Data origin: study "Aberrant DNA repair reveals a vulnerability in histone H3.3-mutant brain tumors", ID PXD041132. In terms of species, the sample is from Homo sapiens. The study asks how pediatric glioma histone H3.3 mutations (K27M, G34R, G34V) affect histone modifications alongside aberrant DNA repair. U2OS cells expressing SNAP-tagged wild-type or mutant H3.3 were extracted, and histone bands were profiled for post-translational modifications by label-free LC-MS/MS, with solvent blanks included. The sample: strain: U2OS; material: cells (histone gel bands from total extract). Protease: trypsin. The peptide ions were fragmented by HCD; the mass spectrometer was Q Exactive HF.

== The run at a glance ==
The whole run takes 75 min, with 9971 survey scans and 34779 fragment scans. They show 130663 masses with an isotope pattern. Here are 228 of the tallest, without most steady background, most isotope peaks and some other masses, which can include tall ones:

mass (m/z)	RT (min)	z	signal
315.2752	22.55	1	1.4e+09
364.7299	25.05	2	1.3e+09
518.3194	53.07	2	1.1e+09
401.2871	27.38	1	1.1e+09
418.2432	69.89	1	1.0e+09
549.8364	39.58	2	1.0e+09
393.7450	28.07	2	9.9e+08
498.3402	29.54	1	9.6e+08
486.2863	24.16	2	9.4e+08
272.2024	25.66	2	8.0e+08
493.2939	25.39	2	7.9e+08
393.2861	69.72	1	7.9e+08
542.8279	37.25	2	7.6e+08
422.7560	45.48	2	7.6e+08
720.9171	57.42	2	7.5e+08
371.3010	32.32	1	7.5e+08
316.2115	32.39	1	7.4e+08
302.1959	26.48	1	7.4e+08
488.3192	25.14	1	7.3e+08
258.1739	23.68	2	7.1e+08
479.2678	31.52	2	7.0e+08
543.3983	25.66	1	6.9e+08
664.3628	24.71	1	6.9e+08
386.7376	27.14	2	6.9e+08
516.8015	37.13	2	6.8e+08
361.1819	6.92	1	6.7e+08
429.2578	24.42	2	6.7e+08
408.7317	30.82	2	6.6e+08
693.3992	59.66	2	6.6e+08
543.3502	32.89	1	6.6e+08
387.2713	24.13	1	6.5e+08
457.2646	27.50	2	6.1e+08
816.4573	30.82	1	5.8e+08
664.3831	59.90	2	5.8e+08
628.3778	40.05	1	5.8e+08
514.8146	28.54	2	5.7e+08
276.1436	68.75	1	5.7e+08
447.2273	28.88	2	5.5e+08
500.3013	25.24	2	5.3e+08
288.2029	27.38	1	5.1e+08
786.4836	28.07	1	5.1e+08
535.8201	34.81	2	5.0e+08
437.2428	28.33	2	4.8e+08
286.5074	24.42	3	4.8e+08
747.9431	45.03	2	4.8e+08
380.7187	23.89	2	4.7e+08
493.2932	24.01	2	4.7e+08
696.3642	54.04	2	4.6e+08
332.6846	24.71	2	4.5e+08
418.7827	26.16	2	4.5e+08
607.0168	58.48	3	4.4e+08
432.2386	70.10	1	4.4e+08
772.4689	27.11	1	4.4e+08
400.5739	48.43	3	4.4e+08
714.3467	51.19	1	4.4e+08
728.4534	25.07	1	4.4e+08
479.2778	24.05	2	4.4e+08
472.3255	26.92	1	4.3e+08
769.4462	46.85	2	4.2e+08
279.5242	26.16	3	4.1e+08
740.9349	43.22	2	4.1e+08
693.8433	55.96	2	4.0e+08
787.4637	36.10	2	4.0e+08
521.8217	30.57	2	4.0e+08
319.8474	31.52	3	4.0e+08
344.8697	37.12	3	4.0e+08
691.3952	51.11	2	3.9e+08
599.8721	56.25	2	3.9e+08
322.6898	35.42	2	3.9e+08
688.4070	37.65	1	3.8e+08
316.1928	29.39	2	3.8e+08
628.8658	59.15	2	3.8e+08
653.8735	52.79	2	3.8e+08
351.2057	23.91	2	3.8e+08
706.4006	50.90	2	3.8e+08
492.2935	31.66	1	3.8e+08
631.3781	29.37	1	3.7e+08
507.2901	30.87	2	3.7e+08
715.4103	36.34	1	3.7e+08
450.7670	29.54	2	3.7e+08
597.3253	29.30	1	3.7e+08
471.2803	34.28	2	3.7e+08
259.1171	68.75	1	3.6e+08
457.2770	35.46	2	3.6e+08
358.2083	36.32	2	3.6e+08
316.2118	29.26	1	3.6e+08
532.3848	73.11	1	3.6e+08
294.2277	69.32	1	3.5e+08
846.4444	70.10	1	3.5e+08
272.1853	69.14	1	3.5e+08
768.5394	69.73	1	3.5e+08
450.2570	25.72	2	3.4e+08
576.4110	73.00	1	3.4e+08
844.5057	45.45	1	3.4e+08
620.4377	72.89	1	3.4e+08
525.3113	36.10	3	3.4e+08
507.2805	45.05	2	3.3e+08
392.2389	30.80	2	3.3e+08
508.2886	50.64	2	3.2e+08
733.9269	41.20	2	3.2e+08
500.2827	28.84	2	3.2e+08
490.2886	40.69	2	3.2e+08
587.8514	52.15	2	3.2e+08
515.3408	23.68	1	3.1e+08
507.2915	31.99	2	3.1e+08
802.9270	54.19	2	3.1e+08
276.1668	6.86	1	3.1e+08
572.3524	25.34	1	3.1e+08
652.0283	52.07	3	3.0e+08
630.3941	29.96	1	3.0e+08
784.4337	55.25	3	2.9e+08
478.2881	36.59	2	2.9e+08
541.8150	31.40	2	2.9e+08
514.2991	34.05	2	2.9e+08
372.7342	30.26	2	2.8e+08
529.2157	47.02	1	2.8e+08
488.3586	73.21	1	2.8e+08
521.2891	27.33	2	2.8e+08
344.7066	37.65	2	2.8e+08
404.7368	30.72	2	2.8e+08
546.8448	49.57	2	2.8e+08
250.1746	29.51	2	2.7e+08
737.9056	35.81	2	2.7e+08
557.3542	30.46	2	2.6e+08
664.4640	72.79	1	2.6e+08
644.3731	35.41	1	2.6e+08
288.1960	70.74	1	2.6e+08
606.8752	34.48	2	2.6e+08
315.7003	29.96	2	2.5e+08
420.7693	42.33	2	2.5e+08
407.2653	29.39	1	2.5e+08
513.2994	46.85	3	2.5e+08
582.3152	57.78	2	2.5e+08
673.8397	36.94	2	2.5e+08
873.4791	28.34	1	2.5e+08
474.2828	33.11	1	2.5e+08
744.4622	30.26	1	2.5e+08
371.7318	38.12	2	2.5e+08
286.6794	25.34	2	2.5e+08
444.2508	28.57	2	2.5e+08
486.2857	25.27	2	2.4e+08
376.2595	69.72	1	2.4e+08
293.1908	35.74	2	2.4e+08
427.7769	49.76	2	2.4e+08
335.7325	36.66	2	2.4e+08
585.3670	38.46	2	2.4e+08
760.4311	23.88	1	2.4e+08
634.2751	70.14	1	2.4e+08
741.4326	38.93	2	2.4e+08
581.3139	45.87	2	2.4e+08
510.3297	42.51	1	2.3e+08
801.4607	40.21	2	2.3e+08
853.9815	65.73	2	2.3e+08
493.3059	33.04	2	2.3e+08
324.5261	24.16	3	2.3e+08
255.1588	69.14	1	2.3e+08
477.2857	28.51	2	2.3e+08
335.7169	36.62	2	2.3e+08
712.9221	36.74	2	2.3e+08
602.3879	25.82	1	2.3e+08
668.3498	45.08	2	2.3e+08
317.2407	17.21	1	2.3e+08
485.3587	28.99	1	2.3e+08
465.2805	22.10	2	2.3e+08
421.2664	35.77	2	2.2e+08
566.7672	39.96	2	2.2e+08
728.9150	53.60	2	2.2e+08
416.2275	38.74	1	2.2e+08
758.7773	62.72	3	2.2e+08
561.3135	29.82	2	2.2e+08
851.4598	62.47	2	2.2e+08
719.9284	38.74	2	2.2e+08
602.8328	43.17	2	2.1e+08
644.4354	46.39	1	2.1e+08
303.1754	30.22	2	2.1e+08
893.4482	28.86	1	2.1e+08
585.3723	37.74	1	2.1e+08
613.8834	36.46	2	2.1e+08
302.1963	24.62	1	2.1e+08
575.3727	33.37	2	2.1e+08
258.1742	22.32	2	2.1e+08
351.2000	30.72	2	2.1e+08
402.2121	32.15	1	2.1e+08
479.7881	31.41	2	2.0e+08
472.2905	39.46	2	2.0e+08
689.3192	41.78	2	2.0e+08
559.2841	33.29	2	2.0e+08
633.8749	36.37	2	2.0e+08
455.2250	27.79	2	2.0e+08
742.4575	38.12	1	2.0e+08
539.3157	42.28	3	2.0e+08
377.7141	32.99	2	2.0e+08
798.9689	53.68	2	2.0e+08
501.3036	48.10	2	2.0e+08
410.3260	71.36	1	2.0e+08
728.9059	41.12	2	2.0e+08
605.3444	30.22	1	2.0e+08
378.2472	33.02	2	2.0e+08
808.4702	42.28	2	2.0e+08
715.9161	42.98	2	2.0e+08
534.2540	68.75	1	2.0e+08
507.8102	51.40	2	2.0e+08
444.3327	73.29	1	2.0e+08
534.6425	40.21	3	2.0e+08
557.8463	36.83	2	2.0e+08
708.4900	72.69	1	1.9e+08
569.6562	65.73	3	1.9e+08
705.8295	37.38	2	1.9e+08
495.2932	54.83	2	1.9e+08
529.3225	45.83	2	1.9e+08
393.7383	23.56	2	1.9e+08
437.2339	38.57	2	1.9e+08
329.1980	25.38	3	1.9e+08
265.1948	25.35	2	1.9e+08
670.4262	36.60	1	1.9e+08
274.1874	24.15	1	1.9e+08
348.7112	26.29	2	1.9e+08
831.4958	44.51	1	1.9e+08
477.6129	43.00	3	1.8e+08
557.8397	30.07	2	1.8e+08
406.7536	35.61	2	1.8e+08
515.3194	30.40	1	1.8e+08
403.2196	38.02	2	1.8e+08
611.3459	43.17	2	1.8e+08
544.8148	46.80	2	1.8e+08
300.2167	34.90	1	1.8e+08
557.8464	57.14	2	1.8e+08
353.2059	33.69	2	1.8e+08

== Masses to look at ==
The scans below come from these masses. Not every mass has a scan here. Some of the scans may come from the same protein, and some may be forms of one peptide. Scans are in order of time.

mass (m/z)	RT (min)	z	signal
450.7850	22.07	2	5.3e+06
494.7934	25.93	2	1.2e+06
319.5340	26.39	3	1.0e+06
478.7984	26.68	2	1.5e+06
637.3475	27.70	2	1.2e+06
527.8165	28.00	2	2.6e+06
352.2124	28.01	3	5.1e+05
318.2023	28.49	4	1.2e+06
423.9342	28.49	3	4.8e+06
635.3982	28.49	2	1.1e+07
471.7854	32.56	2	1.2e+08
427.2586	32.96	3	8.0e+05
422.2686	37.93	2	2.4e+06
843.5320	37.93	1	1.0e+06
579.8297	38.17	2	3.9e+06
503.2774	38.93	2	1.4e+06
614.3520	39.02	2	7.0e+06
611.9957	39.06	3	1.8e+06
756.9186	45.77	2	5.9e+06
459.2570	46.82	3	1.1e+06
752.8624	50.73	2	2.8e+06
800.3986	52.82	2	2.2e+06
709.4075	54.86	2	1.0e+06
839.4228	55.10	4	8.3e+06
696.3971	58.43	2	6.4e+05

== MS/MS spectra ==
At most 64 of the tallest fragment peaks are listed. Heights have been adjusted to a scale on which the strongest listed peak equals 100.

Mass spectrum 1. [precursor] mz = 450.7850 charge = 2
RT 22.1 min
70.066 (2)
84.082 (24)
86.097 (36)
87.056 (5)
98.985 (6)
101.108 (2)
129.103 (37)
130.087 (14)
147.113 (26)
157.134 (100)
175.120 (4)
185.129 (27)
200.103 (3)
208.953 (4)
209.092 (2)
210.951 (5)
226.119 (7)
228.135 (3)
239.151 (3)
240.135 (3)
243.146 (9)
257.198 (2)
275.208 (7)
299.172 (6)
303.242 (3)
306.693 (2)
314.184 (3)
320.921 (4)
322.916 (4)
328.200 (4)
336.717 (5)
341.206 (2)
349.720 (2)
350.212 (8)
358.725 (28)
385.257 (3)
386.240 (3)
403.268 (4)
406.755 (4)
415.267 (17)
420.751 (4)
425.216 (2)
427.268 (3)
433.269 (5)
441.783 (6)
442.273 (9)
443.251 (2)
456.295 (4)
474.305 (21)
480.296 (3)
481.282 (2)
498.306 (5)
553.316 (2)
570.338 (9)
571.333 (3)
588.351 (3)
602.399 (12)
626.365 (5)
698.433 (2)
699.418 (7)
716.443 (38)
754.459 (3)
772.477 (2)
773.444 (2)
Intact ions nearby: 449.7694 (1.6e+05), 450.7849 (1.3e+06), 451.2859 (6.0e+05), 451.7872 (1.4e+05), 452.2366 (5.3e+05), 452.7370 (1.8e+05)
Likeliest peptide: AINKAQKK (99%)
Peak annotations: 157.134 = a2, 716.443 = y6, 129.103 = y1-H2O, 86.097 = imm. L/I, 358.725 = y6++, 185.129 = b2, 147.113 = y1, 84.082 = imm. K-NH3, 474.305 = y4, 415.267 = y7++, 130.087 = y1-NH3, 602.399 = y5, 442.273 = precursor-NH3++, 243.146 = internal-NK, 350.212 = y6-NH3++, 699.418 = y6-NH3, 275.208 = y2, 441.783 = precursor-H2O++, 299.172 = b3, 498.306 = b5, 626.365 = b6, 87.056 = imm. N, 403.268 = y3, 328.200 = internal-KAQ, 456.295 = y4-H2O, 406.755 = y7-NH3++, 754.459 = b7, 480.296 = b5-H2O, 386.240 = y3-NH3, 200.103 = internal-AQ, 228.135 = internal-IN, 385.257 = y3-H2O, 427.268 = b4, 314.184 = internal-NKA, 101.108 = imm. K, 257.198 = y2-H2O, 481.282 = b5-NH3

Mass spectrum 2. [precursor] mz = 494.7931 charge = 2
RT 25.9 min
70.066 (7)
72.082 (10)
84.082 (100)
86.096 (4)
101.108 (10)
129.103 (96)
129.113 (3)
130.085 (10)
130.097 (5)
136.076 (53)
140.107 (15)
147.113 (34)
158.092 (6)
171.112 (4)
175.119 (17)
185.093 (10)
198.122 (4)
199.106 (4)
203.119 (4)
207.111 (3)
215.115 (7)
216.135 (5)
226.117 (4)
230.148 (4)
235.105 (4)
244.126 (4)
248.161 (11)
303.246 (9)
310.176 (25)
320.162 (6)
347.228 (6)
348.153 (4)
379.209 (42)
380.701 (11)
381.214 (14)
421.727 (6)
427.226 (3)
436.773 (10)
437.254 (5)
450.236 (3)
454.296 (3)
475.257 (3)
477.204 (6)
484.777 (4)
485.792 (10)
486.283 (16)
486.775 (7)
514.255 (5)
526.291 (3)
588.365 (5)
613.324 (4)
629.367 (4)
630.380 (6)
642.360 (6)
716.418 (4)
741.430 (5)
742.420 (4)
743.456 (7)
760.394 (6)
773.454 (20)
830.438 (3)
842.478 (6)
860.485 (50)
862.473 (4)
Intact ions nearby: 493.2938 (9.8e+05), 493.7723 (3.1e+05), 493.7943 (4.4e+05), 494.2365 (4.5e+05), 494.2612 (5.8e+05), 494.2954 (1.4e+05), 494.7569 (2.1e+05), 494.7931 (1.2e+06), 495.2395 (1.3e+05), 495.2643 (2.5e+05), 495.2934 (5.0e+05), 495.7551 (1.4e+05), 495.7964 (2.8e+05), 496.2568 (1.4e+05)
Likeliest peptide: KSGGAGK[Propionyl]VTK (90%)
Peak annotations: 84.082 = imm. K-NH3, 129.103 = y1-H2O, 860.485 = y9, 147.113 = y1, 773.454 = y8, 486.283 = precursor-NH3++, 248.161 = y2, 485.792 = precursor-H2O++, 72.082 = imm. V, 130.085 = y1-NH3, 101.108 = a1, 842.478 = b9, 642.360 = b7, 347.228 = y3, 216.135 = b2, 741.430 = b8, 588.365 = y5, 716.418 = y7, 199.106 = b2-NH3, 230.148 = y2-H2O, 198.122 = b2-H2O

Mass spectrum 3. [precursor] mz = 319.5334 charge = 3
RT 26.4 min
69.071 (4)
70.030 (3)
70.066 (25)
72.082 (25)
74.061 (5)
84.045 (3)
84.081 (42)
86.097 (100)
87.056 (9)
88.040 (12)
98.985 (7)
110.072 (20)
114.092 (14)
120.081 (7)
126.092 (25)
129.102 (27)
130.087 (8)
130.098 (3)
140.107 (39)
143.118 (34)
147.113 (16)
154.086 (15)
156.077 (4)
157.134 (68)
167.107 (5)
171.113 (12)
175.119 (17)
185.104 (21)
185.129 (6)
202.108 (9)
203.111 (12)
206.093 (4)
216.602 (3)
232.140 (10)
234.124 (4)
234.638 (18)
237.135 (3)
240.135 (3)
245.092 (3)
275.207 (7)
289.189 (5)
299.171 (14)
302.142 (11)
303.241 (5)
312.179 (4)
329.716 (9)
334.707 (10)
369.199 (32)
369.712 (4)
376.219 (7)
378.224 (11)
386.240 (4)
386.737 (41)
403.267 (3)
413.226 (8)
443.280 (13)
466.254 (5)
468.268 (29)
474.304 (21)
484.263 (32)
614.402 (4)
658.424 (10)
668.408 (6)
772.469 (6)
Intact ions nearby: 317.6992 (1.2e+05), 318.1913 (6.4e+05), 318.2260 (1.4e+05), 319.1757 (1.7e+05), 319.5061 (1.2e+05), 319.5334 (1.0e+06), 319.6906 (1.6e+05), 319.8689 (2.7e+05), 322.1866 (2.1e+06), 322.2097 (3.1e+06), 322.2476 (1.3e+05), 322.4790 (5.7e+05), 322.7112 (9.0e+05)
Against scan 1, the neutral mass is about 56.02 Da heavier. Shared peaks include scan 1's b2, b3, y1, y2, y3 and y4. Moved by the same mass, divided by the ion's charge: scan 1's y5 to 658.424, y6 to 772.469, y6++ to 386.737, y7++ to 443.280.
Likeliest peptide: AINK[Propionyl]AQKK (90%)
Peak annotations: 86.097 = imm. L/I, 157.134 = a2, 84.081 = imm. K-NH3, 386.737 = y6++, 129.102 = y1-H2O, 474.304 = y4, 147.113 = y1, 299.171 = b3, 443.280 = y7++, 378.224 = y6-NH3++, 658.424 = y5, 87.056 = imm. N, 329.716 = y5++, 130.087 = y1-NH3, 275.207 = y2, 185.129 = b2, 772.469 = y6, 74.061 = y1++, 386.240 = y3-NH3, 403.267 = y3, 84.045 = imm. Q-NH3

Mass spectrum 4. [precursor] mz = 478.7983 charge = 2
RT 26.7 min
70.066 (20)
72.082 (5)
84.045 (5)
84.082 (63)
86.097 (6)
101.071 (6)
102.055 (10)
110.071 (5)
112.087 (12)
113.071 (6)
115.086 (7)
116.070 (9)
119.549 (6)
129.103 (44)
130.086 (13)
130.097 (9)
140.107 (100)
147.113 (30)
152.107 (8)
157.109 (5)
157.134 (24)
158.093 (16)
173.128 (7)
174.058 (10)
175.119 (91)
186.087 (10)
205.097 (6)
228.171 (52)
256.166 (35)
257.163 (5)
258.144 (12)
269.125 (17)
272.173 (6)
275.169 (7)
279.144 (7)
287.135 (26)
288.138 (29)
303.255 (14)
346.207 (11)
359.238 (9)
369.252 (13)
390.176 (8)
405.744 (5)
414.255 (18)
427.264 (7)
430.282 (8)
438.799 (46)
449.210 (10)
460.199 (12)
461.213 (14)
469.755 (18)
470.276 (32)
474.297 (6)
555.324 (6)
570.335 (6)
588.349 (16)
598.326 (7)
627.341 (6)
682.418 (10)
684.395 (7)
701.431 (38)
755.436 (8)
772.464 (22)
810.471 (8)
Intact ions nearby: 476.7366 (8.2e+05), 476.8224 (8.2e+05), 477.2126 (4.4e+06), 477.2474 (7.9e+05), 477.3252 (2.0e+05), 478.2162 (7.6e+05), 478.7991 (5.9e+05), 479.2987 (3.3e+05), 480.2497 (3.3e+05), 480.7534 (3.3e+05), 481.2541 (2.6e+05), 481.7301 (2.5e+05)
Likeliest peptide: K[Propionyl]AINKAQK (90%)
Peak annotations: 84.082 = imm. K-NH3, 228.171 = a2, 129.103 = y1-H2O, 701.431 = y6, 256.166 = b2, 470.276 = precursor-NH3++, 147.113 = y1, 157.134 = a1, 772.464 = y7, 588.349 = y5, 369.252 = b3, 130.086 = y1-NH3, 258.144 = y2-NH3, 346.207 = y3, 682.418 = b6, 810.471 = b7, 755.436 = y7-NH3, 684.395 = y6-NH3, 427.264 = internal-AINK, 275.169 = y2, 86.097 = imm. L/I, 474.297 = y4, 101.071 = imm. Q, 84.045 = imm. Q-NH3, 405.744 = b7++

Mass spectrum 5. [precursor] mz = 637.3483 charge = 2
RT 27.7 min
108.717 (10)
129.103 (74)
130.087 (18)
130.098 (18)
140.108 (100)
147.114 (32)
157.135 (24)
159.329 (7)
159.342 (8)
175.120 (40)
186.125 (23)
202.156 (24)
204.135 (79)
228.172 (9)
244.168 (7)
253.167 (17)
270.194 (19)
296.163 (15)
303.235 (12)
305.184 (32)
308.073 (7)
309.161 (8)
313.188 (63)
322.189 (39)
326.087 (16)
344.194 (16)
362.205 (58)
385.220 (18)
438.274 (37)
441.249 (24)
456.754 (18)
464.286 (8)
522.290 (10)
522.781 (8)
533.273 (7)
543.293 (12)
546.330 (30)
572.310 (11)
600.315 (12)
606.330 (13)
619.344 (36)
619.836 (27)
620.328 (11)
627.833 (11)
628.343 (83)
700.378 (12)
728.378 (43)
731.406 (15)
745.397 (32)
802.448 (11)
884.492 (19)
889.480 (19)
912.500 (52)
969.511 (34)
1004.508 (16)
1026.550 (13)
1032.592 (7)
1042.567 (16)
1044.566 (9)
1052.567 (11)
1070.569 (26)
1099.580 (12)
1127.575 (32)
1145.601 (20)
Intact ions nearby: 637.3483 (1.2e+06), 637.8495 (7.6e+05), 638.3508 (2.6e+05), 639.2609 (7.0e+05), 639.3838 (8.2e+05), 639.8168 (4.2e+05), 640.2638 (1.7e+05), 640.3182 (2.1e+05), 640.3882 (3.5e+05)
Likeliest peptide: IRDSAGQK[Propionyl]GTGK (90%)
Peak annotations: 628.343 = precursor-H2O++, 204.135 = y2, 129.103 = y1-H2O, 313.188 = internal-QK[Propionyl], 362.205 = y4, 912.500 = b8, 728.378 = b7, 969.511 = b9, 305.184 = y3, 147.114 = y1, 1127.575 = b11, 546.330 = y5, 1070.569 = b10, 441.249 = internal-AGQK[Propionyl], 186.125 = y2-H2O, 889.480 = y9, 270.194 = b2, 130.087 = y1-NH3, 385.220 = b3, 456.754 = b8++, 253.167 = b2-NH3, 1042.567 = a10, 1004.508 = y10, 344.194 = y4-H2O, 731.406 = y7, 600.315 = b6, 700.378 = a7, 543.293 = b5, 1052.567 = b10-H2O, 802.448 = y8

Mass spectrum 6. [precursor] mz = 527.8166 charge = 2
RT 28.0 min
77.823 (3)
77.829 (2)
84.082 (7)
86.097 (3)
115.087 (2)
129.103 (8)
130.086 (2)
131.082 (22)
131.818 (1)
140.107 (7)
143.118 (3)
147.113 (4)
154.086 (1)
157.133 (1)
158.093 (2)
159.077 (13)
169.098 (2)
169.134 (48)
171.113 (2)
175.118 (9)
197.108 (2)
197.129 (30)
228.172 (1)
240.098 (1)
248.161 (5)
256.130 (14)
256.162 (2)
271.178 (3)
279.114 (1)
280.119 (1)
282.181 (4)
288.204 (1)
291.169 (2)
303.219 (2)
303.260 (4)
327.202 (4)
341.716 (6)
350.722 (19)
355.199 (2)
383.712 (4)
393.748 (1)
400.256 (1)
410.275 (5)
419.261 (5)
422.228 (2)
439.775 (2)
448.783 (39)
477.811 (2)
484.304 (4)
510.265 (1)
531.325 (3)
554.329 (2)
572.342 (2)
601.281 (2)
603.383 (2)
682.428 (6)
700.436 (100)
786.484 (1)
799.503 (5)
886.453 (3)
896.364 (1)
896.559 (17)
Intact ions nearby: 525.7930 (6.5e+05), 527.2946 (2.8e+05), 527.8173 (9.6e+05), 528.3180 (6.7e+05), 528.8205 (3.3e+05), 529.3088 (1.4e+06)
Likeliest peptide: SAPVPK[Propionyl]KGSK (90%)
Peak annotations: 700.436 = y6, 169.134 = internal-PV-CO, 448.783 = y8++, 197.129 = internal-PV, 131.082 = a2, 350.722 = y6++, 896.559 = y8, 256.130 = b3, 159.077 = b2, 129.103 = y1-H2O, 84.082 = imm. K-NH3, 682.428 = y6-H2O, 341.716 = y6-H2O++, 799.503 = y7, 410.275 = internal-PK[Propionyl]K, 419.261 = y4, 147.113 = y1, 282.181 = internal-PK[Propionyl], 484.304 = y9++, 327.202 = a4, 169.098 = internal-AP, 355.199 = b4, 603.383 = y5, 130.086 = y1-NH3, 554.329 = internal-PK[Propionyl]KGS, 291.169 = y3, 439.775 = y8-H2O++, 400.256 = y7++

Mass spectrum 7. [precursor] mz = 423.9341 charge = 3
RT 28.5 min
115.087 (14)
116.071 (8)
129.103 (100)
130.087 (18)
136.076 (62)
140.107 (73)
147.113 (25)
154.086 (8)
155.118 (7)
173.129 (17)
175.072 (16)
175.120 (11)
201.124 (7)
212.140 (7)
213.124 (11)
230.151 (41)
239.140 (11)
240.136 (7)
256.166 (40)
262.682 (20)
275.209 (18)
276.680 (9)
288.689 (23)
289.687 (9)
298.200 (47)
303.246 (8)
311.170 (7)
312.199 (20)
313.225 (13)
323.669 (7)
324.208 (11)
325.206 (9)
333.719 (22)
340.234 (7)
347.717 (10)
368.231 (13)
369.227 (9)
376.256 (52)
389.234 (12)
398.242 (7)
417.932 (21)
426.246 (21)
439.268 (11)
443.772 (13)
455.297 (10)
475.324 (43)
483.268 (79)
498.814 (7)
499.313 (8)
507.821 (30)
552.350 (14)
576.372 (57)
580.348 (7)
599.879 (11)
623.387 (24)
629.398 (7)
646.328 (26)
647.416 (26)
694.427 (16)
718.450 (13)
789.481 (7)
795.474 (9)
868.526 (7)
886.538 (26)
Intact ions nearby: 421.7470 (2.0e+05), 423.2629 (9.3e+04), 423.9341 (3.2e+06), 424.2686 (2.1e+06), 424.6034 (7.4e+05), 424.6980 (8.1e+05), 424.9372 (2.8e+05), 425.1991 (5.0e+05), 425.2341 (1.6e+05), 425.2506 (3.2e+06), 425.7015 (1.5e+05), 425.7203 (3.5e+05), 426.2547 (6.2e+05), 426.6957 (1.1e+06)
Likeliest peptide: AKLANPSIVTKK (98%)
Peak annotations: 129.103 = y1-H2O, 376.256 = y3, 475.324 = y4, 886.538 = y8, 147.113 = y1, 417.932 = precursor-H2O+++, 275.209 = y2, 130.087 = y1-NH3, 313.225 = b3, 443.772 = y8++, 389.234 = b8-H2O++, 599.879 = y11++, 795.474 = b8, 868.526 = y8-H2O, 398.242 = b8++

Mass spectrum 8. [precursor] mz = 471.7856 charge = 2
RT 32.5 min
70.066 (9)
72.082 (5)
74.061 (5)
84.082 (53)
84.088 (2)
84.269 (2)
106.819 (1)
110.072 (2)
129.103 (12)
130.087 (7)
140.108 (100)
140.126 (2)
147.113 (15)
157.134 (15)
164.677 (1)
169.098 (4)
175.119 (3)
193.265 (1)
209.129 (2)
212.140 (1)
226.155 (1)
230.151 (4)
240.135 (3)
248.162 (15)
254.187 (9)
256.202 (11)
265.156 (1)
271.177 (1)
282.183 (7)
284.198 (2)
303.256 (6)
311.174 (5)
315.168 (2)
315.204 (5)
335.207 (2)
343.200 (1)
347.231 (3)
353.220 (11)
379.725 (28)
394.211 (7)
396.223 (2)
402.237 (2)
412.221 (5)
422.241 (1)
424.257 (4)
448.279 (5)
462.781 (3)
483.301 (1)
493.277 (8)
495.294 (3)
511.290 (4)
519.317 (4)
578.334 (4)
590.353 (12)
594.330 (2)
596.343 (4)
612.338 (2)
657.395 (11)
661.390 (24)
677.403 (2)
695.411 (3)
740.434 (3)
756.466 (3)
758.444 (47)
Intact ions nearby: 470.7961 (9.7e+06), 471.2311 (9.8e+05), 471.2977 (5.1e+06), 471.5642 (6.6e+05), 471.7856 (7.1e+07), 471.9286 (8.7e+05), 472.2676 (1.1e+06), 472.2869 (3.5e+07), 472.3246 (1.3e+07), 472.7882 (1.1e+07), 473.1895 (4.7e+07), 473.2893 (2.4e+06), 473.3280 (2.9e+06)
Likeliest peptide: LAPNSIVTK (70%); alternatively something else (30%)
Peak annotations: 84.082 = imm. K-NH3, 758.444 = y7, 379.725 = y7++, 661.390 = y6, 157.134 = a2, 147.113 = y1, 248.162 = y2, 129.103 = y1-H2O, 254.187 = a3, 70.066 = imm. P, 282.183 = b3, 130.087 = y1-NH3, 72.082 = imm. V, 74.061 = imm. T, 412.221 = internal-PNSI, 578.334 = b6-H2O, 230.151 = y2-H2O, 596.343 = b6, 511.290 = internal-PNSIV, 740.434 = y7-H2O, 347.231 = y3, 695.411 = b7, 462.781 = precursor-H2O++, 677.403 = b7-H2O, 396.223 = b4, 612.338 = internal-PNSIVT, 315.168 = internal-NSI

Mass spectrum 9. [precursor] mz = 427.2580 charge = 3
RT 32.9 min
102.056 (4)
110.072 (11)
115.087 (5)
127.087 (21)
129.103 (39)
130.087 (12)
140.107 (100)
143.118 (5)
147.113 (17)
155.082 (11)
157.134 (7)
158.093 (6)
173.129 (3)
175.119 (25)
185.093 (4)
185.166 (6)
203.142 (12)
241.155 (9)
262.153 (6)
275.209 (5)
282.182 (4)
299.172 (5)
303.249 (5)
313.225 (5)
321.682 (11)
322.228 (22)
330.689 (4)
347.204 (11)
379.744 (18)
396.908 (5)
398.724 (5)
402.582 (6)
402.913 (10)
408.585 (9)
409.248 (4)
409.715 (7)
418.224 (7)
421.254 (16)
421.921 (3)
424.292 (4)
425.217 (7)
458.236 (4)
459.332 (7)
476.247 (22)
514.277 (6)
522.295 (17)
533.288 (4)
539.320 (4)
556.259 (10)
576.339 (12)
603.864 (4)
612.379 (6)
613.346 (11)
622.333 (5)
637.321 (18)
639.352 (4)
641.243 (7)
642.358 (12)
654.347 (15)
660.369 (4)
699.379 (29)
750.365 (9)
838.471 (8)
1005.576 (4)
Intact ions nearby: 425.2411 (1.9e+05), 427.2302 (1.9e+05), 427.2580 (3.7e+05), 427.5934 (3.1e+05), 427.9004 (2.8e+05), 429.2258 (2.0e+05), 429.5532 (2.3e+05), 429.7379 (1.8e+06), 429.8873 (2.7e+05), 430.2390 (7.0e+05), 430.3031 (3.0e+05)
Likeliest peptide: no confident match

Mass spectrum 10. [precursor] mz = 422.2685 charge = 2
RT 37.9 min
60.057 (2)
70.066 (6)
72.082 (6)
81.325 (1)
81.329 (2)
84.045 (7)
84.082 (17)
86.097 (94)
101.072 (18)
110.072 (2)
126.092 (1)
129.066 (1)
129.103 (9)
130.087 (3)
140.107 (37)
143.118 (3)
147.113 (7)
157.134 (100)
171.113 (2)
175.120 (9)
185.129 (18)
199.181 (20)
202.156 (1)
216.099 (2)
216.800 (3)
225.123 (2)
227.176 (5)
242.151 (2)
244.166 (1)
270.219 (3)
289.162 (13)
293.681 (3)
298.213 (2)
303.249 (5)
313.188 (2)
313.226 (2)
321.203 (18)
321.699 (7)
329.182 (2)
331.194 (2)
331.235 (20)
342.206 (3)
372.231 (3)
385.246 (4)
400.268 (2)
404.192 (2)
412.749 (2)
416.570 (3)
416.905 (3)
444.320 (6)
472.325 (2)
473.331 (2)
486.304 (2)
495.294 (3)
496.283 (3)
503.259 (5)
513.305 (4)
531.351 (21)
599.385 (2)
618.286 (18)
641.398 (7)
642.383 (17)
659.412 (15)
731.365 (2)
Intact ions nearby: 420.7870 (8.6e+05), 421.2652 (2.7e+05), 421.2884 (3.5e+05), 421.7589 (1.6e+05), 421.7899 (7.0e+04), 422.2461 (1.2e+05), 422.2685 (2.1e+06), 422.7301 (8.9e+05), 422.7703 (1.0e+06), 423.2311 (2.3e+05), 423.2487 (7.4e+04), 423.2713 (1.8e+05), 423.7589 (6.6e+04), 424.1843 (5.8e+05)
Likeliest peptide: AIQSLK[Propionyl]K (90%)
Peak annotations: 157.134 = a2, 86.097 = imm. L/I, 531.351 = y4, 331.235 = y2, 185.129 = b2, 321.203 = y5-H2O++, 101.072 = imm. Q, 84.082 = imm. K-NH3, 642.383 = y5-NH3, 659.412 = y5, 129.103 = y1-H2O, 147.113 = y1, 321.699 = y5-NH3++, 641.398 = y5-H2O, 84.045 = imm. Q-NH3, 444.320 = y3, 385.246 = internal-SLK[Propionyl], 513.305 = b5, 130.087 = y1-NH3, 496.283 = b5-NH3, 270.219 = internal-LK[Propionyl]-CO, 495.294 = b5-H2O, 298.213 = internal-LK[Propionyl], 313.226 = y2-H2O, 216.099 = internal-QS, 313.188 = b3, 329.182 = internal-IQS, 242.151 = internal-IQ

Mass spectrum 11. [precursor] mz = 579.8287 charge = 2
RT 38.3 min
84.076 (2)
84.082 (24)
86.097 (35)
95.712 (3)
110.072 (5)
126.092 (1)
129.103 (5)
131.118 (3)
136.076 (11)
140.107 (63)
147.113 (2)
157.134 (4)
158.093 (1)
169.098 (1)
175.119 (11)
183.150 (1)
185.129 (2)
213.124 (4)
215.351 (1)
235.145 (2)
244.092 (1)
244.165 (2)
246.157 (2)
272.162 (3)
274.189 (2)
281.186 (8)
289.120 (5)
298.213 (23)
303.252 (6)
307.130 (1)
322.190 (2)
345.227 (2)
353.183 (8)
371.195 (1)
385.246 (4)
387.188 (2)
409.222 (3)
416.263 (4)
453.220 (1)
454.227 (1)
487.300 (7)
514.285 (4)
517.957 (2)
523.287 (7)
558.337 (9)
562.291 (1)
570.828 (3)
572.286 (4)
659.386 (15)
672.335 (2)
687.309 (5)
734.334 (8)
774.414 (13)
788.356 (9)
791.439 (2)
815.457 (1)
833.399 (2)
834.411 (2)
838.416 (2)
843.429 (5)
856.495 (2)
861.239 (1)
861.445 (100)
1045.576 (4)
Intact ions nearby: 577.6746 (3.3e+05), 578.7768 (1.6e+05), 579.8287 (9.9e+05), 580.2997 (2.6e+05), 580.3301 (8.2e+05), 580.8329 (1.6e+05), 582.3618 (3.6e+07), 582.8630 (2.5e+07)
Likeliest peptide: LK[Propionyl]SDTAAAAVR (90%)
Peak annotations: 861.445 = y9, 86.097 = imm. L/I, 298.213 = b2, 659.386 = y7, 774.414 = y8, 175.119 = y1, 558.337 = y6, 281.186 = b2-NH3, 523.287 = y10++, 487.300 = y5, 843.429 = y9-H2O, 385.246 = b3, 514.285 = y10-H2O++, 416.263 = y4, 1045.576 = y10, 570.828 = precursor-H2O++, 272.162 = internal-K[Propionyl]S, 345.227 = y3, 274.189 = y2, 244.165 = internal-K[Propionyl]S-CO, 387.188 = internal-K[Propionyl]SD, 158.093 = y1-NH3

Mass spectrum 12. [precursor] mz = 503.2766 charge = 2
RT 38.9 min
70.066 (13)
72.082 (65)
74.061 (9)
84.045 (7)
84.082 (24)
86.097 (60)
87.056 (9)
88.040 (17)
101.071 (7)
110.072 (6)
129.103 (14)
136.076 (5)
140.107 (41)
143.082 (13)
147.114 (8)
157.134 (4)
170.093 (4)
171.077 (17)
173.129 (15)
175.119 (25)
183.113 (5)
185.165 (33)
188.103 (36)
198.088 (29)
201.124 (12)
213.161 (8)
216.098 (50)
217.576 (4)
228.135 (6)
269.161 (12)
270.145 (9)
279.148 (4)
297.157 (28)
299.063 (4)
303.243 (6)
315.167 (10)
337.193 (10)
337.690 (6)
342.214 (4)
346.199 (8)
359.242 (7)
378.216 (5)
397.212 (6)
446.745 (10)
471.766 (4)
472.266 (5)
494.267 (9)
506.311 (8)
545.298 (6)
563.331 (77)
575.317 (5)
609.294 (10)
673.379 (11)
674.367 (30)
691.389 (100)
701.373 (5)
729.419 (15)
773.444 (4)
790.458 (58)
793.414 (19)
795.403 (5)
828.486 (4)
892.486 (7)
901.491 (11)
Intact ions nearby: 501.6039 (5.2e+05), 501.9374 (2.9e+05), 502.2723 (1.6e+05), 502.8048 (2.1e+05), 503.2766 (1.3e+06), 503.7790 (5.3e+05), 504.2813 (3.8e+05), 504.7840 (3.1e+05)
Likeliest peptide: NTVQGFK[Propionyl]R (90%)
Peak annotations: 691.389 = y5, 563.331 = y4, 72.082 = imm. V, 790.458 = y6, 216.098 = b2, 188.103 = a2, 674.367 = y5-NH3, 198.088 = b2-H2O, 297.157 = b3-H2O, 175.119 = y1, 173.129 = internal-TV-CO, 201.124 = internal-TV, 315.167 = b3, 74.061 = imm. T, 87.056 = a1, 506.311 = y3, 346.199 = y5++, 101.071 = imm. Q, 359.242 = y2, 84.045 = imm. Q-NH3, 228.135 = internal-VQ, 337.690 = y5-NH3++, 183.113 = internal-TV-H2O, 342.214 = y2-NH3

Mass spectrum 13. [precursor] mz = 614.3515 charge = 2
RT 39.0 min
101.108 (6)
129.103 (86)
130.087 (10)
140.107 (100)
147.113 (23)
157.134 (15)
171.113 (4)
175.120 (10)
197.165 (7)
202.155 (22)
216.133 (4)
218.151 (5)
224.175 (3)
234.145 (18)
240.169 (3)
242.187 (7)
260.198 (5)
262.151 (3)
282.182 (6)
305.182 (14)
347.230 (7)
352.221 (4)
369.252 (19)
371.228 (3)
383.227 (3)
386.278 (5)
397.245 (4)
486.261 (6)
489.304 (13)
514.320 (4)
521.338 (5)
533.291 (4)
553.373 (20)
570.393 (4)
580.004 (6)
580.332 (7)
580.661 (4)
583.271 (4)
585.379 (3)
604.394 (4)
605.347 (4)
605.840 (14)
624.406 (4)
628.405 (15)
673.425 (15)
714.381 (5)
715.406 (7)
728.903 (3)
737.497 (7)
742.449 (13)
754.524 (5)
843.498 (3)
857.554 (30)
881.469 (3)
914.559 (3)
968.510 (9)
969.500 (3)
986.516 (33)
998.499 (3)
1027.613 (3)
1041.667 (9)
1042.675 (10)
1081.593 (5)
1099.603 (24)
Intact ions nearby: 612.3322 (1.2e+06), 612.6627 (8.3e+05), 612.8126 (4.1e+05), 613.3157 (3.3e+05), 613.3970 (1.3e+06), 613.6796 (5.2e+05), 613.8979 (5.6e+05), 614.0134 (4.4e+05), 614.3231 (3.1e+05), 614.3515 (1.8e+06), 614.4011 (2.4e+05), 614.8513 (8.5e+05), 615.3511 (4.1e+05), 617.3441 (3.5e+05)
Likeliest peptide: KLEDNPK[Propionyl]SLK (90%)
Peak annotations: 129.103 = y1-H2O, 986.516 = y8, 1099.603 = y9, 147.113 = y1, 628.405 = y5, 605.840 = precursor-NH3++, 742.449 = y6, 130.087 = y1-NH3, 968.510 = b8, 347.230 = y3, 242.187 = b2, 101.108 = a1, 486.261 = b4, 260.198 = y2, 1081.593 = b9, 514.320 = y4-NH3, 583.271 = b5-NH3, 605.347 = precursor-H2O++, 969.500 = y8-NH3, 881.469 = b7, 224.175 = b2-H2O, 371.228 = b3

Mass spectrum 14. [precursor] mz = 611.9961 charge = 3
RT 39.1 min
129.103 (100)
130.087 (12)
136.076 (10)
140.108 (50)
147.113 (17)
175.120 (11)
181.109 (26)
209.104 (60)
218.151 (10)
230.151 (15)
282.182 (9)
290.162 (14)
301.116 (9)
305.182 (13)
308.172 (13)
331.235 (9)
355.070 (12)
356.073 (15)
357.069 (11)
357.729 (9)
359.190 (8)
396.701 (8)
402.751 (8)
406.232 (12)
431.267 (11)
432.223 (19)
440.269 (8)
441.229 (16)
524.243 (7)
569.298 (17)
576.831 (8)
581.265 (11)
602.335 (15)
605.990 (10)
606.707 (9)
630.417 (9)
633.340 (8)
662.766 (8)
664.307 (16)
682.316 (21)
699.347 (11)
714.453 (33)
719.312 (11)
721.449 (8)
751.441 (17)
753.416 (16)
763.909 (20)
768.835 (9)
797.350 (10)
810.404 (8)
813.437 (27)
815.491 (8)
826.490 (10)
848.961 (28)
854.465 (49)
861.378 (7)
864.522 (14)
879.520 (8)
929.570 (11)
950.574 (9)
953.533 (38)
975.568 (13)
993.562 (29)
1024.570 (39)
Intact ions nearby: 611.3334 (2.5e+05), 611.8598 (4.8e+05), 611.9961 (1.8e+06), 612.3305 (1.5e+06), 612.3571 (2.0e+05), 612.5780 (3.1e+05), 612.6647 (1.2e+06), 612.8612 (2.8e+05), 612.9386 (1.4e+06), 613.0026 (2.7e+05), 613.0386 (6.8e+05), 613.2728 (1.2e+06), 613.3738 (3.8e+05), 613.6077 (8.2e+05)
Likeliest peptide: HAVSEGTKAVTK[Propionyl]YTSAK (90%)
Peak annotations: 129.103 = y1-H2O, 209.104 = b2, 854.465 = y7, 1024.570 = y9, 953.533 = y8, 848.961 = y16++, 813.437 = y15++, 181.109 = a2, 682.316 = b7, 763.909 = y14++, 432.223 = b9-H2O++, 147.113 = y1, 569.298 = y5, 664.307 = b7-H2O, 441.229 = b9++, 753.416 = y6, 230.151 = internal-TK, 290.162 = b3-H2O, 305.182 = y3, 308.172 = b3, 130.087 = y1-NH3, 406.232 = y4, 581.265 = b6, 136.076 = imm. Y, 218.151 = y2, 605.990 = precursor-H2O+++, 633.340 = b12++, 810.404 = b8, 576.831 = y10++, 396.701 = b8-H2O++, 524.243 = b5

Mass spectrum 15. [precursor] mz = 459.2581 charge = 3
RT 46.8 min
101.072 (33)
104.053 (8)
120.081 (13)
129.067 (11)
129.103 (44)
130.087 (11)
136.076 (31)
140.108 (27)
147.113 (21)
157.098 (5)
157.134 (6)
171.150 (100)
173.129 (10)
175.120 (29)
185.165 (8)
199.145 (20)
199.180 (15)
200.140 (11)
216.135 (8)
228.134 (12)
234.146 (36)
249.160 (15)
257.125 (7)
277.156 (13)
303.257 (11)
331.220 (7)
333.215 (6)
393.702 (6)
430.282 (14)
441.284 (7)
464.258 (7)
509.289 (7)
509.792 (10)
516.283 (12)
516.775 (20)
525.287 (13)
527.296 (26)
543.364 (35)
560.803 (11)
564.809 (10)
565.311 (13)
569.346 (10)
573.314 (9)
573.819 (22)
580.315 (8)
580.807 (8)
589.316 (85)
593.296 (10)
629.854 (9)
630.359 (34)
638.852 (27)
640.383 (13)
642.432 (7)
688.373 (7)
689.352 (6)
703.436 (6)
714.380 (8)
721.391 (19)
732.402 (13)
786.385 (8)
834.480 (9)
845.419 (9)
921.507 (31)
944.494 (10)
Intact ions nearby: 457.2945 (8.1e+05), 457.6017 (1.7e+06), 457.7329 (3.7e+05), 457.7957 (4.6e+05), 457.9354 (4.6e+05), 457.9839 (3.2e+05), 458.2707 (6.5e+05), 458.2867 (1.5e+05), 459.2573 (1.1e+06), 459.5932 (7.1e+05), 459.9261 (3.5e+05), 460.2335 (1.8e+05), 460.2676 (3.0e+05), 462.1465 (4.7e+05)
Likeliest peptide: VVGAQSLKEMVSK (99%)
Peak annotations: 171.150 = a2, 589.316 = y11++, 129.103 = y1-H2O, 234.146 = y2, 101.072 = imm. Q, 921.507 = y8, 638.852 = y12++, 147.113 = y1, 199.145 = b2, 516.775 = y9-NH3++, 721.391 = y6, 525.287 = y9++, 516.283 = y9-H2O++, 228.134 = internal-VGA, 129.067 = internal-GA, 130.087 = y1-NH3, 560.803 = y10++, 593.296 = y5, 834.480 = y7, 629.854 = y12-H2O++, 104.053 = imm. M, 216.135 = y2-H2O, 580.807 = y11-NH3++, 580.315 = y11-H2O++, 257.125 = internal-GAQ, 464.258 = y4, 333.215 = y3, 157.098 = internal-VG

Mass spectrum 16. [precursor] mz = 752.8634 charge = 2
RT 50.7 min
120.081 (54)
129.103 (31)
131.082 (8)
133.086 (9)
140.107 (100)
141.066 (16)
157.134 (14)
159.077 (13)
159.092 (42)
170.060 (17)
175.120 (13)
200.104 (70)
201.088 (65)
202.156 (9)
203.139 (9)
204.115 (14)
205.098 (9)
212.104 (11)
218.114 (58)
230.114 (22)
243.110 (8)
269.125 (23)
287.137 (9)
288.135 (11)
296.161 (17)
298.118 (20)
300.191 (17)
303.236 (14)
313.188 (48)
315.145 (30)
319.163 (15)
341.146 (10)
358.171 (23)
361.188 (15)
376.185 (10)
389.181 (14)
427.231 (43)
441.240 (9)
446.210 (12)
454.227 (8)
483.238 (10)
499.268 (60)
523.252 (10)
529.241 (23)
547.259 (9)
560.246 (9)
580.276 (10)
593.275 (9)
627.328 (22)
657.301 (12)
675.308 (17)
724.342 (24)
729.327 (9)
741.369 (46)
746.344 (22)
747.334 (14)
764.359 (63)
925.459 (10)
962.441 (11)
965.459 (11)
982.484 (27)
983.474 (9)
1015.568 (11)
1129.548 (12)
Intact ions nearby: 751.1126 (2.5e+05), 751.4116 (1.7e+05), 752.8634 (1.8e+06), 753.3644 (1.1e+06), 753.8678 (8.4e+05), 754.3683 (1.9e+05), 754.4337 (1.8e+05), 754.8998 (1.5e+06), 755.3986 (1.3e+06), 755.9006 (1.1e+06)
Likeliest peptide: WQK[Propionyl]QNPSGFGTQA (90%)
Peak annotations: 200.104 = y2-H2O, 201.088 = y2-NH3, 764.359 = y8, 499.268 = b3, 218.114 = y2, 120.081 = imm. F, 313.188 = internal-QK[Propionyl], 741.369 = b5, 427.231 = internal-K[Propionyl]QN, 159.092 = imm. W, 315.145 = b2, 982.484 = b8, 724.342 = b5-NH3, 269.125 = internal-GTQ-H2O, 358.171 = y4-H2O, 627.328 = b4, 746.344 = y8-H2O, 230.114 = internal-TQ, 298.118 = b2-NH3, 141.066 = internal-GT-H2O, 319.163 = y3, 747.334 = y8-NH3, 389.181 = internal-PSGF, 159.077 = internal-GT, 1129.548 = b9, 212.104 = internal-NP, 965.459 = b8-NH3, 376.185 = y4, 580.276 = y6, 523.252 = y5, 925.459 = b7, 205.098 = internal-GF, 287.137 = internal-GTQ, 131.082 = internal-GT-CO, 454.227 = b7-H2O++, 243.110 = internal-QN

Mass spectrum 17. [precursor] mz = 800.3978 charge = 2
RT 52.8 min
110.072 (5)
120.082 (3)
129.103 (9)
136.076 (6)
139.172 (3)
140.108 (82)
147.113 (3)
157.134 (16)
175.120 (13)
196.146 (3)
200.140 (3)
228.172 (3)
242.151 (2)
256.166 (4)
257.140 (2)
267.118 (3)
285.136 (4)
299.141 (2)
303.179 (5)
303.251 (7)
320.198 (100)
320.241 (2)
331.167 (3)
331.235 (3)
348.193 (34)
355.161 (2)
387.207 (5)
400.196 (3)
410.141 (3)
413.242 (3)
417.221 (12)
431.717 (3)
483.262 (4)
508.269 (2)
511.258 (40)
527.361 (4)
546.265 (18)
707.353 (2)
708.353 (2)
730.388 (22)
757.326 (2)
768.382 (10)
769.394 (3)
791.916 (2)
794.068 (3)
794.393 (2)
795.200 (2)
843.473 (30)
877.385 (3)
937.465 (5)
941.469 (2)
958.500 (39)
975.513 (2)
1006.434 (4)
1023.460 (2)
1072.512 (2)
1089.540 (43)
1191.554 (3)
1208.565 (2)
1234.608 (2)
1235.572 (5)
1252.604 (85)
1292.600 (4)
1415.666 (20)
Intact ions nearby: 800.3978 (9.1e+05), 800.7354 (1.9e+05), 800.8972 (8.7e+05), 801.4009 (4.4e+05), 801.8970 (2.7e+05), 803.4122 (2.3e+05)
Likeliest peptide: K[Propionyl]YYMDLK[Propionyl]ENQR (90%)
Peak annotations: 320.198 = a2, 1252.604 = y9, 1089.540 = y8, 511.258 = b3, 958.500 = y7, 348.193 = b2, 843.473 = y6, 730.388 = y5, 1415.666 = y10, 546.265 = y4, 157.134 = a1, 175.120 = y1, 417.221 = y3, 136.076 = imm. Y, 1235.572 = y9-NH3, 303.179 = y2, 483.262 = a3, 331.167 = b2-NH3, 400.196 = y3-NH3, 413.242 = internal-DLK[Propionyl], 410.141 = internal-YMD, 941.469 = y7-NH3, 1072.512 = y8-NH3, 757.326 = b5

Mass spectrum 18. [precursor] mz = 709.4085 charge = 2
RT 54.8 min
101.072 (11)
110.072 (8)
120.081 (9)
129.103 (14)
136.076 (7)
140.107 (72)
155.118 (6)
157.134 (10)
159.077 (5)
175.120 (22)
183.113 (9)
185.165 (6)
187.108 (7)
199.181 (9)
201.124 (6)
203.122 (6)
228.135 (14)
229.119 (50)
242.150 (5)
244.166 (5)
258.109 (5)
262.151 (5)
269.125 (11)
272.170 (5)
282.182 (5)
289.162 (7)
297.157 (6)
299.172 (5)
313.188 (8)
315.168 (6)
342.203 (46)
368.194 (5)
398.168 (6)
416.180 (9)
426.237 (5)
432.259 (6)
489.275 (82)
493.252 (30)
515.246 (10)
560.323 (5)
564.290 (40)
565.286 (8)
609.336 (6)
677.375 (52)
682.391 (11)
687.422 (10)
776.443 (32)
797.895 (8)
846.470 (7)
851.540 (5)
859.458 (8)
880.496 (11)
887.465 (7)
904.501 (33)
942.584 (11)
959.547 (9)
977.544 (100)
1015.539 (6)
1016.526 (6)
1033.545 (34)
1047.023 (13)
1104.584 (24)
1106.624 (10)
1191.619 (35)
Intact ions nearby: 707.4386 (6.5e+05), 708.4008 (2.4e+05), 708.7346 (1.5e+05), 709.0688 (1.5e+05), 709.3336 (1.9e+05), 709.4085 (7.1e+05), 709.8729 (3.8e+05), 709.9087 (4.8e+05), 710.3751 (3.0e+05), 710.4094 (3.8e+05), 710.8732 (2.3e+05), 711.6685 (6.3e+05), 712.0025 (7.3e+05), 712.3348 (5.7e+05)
Likeliest peptide: VELVPPTPAEIPR (99%)
Peak annotations: 977.544 = y9, 489.275 = y9++, 229.119 = b2, 342.203 = b3, 175.120 = y1, 682.391 = y6, 880.496 = y8, 1015.539 = b10-H2O, 201.124 = a2, 272.170 = y2
Probably co-isolated: GAVSAEQVIAGFNR (2+), giving 228.135 = b3, 289.162 = y2, 315.168 = b4, 493.252 = y4, 515.246 = b6, 564.290 = y5, 677.375 = y6, 776.443 = y7, 904.501 = y8, 1033.545 = y9, 1104.584 = y10, 1191.619 = y11

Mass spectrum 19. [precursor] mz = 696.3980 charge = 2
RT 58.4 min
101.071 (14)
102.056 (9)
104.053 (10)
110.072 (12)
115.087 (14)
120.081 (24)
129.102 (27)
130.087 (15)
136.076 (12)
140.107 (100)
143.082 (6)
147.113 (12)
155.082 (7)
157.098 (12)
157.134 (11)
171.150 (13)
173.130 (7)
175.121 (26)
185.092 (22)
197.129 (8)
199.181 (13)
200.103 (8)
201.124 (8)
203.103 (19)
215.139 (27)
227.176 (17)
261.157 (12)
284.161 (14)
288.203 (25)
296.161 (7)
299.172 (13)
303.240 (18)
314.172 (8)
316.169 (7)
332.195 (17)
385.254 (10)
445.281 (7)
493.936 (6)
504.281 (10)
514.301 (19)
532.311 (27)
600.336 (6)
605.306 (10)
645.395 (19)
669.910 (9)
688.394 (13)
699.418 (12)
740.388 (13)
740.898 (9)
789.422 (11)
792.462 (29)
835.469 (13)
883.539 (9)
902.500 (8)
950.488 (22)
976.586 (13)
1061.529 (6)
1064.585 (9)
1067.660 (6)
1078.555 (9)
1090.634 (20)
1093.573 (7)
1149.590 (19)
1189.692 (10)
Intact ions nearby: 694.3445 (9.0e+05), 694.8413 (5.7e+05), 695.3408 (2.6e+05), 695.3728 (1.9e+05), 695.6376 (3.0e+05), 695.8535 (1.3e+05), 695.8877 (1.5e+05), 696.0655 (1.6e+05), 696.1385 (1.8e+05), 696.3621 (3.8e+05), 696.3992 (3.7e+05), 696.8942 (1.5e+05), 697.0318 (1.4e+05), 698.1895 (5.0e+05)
Likeliest peptide: TTVNK[Propionyl]FLSLANK (90%)
Peak annotations: 792.462 = y7, 532.311 = y5, 129.102 = y1-H2O, 120.081 = imm. F, 185.092 = b2-H2O, 1090.634 = y9, 514.301 = y5-H2O, 645.395 = y6, 203.103 = b2, 332.195 = y3, 130.087 = y1-NH3, 284.161 = b3-H2O, 299.172 = internal-LAN, 976.586 = y8, 261.157 = y2, 147.113 = y1, 1189.692 = y10, 445.281 = y4, 600.336 = b5

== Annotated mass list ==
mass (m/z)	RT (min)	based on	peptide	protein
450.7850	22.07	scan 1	AINKAQKK	H2BC14
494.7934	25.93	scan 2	KSGGAGK[Propionyl]VTK	EEF1A2
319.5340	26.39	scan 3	AINK[Propionyl]AQKK	H2BC14
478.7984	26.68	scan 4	K[Propionyl]AINKAQK	H2BC14
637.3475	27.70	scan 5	IRDSAGQK[Propionyl]GTGK	PGD
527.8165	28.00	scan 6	SAPVPK[Propionyl]KGSK	H2BC14
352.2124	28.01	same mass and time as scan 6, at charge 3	SAPVPK[Propionyl]KGSK	H2BC14
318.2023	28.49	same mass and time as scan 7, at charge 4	AKLANPSIVTKK	REV3L
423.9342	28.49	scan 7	AKLANPSIVTKK	REV3L
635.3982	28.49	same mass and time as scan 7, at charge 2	AKLANPSIVTKK	REV3L
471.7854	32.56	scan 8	LAPNSIVTK (uncertain)	-
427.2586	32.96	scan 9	unknown	-
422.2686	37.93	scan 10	AIQSLK[Propionyl]K	ATP5MG (or a close relative)
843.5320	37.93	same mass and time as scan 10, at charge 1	AIQSLK[Propionyl]K	ATP5MG (or a close relative)
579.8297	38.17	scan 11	LK[Propionyl]SDTAAAAVR	UBA1
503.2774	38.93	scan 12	NTVQGFK[Propionyl]R	HSPA4
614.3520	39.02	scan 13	KLEDNPK[Propionyl]SLK	EEF1A2
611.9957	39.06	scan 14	HAVSEGTKAVTK[Propionyl]YTSAK	H2BC12 (or a close relative)
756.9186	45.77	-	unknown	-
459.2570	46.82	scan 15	VVGAQSLKEMVSK	PGD
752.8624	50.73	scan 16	WQK[Propionyl]QNPSGFGTQA	GALE
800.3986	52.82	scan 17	K[Propionyl]YYMDLK[Propionyl]ENQR	PURA
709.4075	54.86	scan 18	VELVPPTPAEIPR	ATP5MG (or a close relative)
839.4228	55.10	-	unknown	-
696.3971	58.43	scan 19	TTVNK[Propionyl]FLSLANK	NOL7

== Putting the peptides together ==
- Scans 1, 3, 4 and 6: 3 peptides of Histone H2B type 1-M (H2BC14, Q99879). These scans cover residues 7-25 of its 126 residues.
- Scans 2 and 13: 2 peptides of Elongation factor 1-alpha 2 (EEF1A2, Q05639). These scans cover residues 386-395 and 444-453 of its 463 residues.
- Scans 5 and 15: 2 peptides of 6-phosphogluconate dehydrogenase, decarboxylating (PGD, P52209). These scans cover residues 52-64 and 254-265 of its 483 residues.
- Scans 10 and 18: 2 peptides of ATP synthase F(0) complex subunit g, mitochondrial (ATP5MG, O75964). These scans cover residues 36-55 of its 103 residues. Each could also come from a close relative.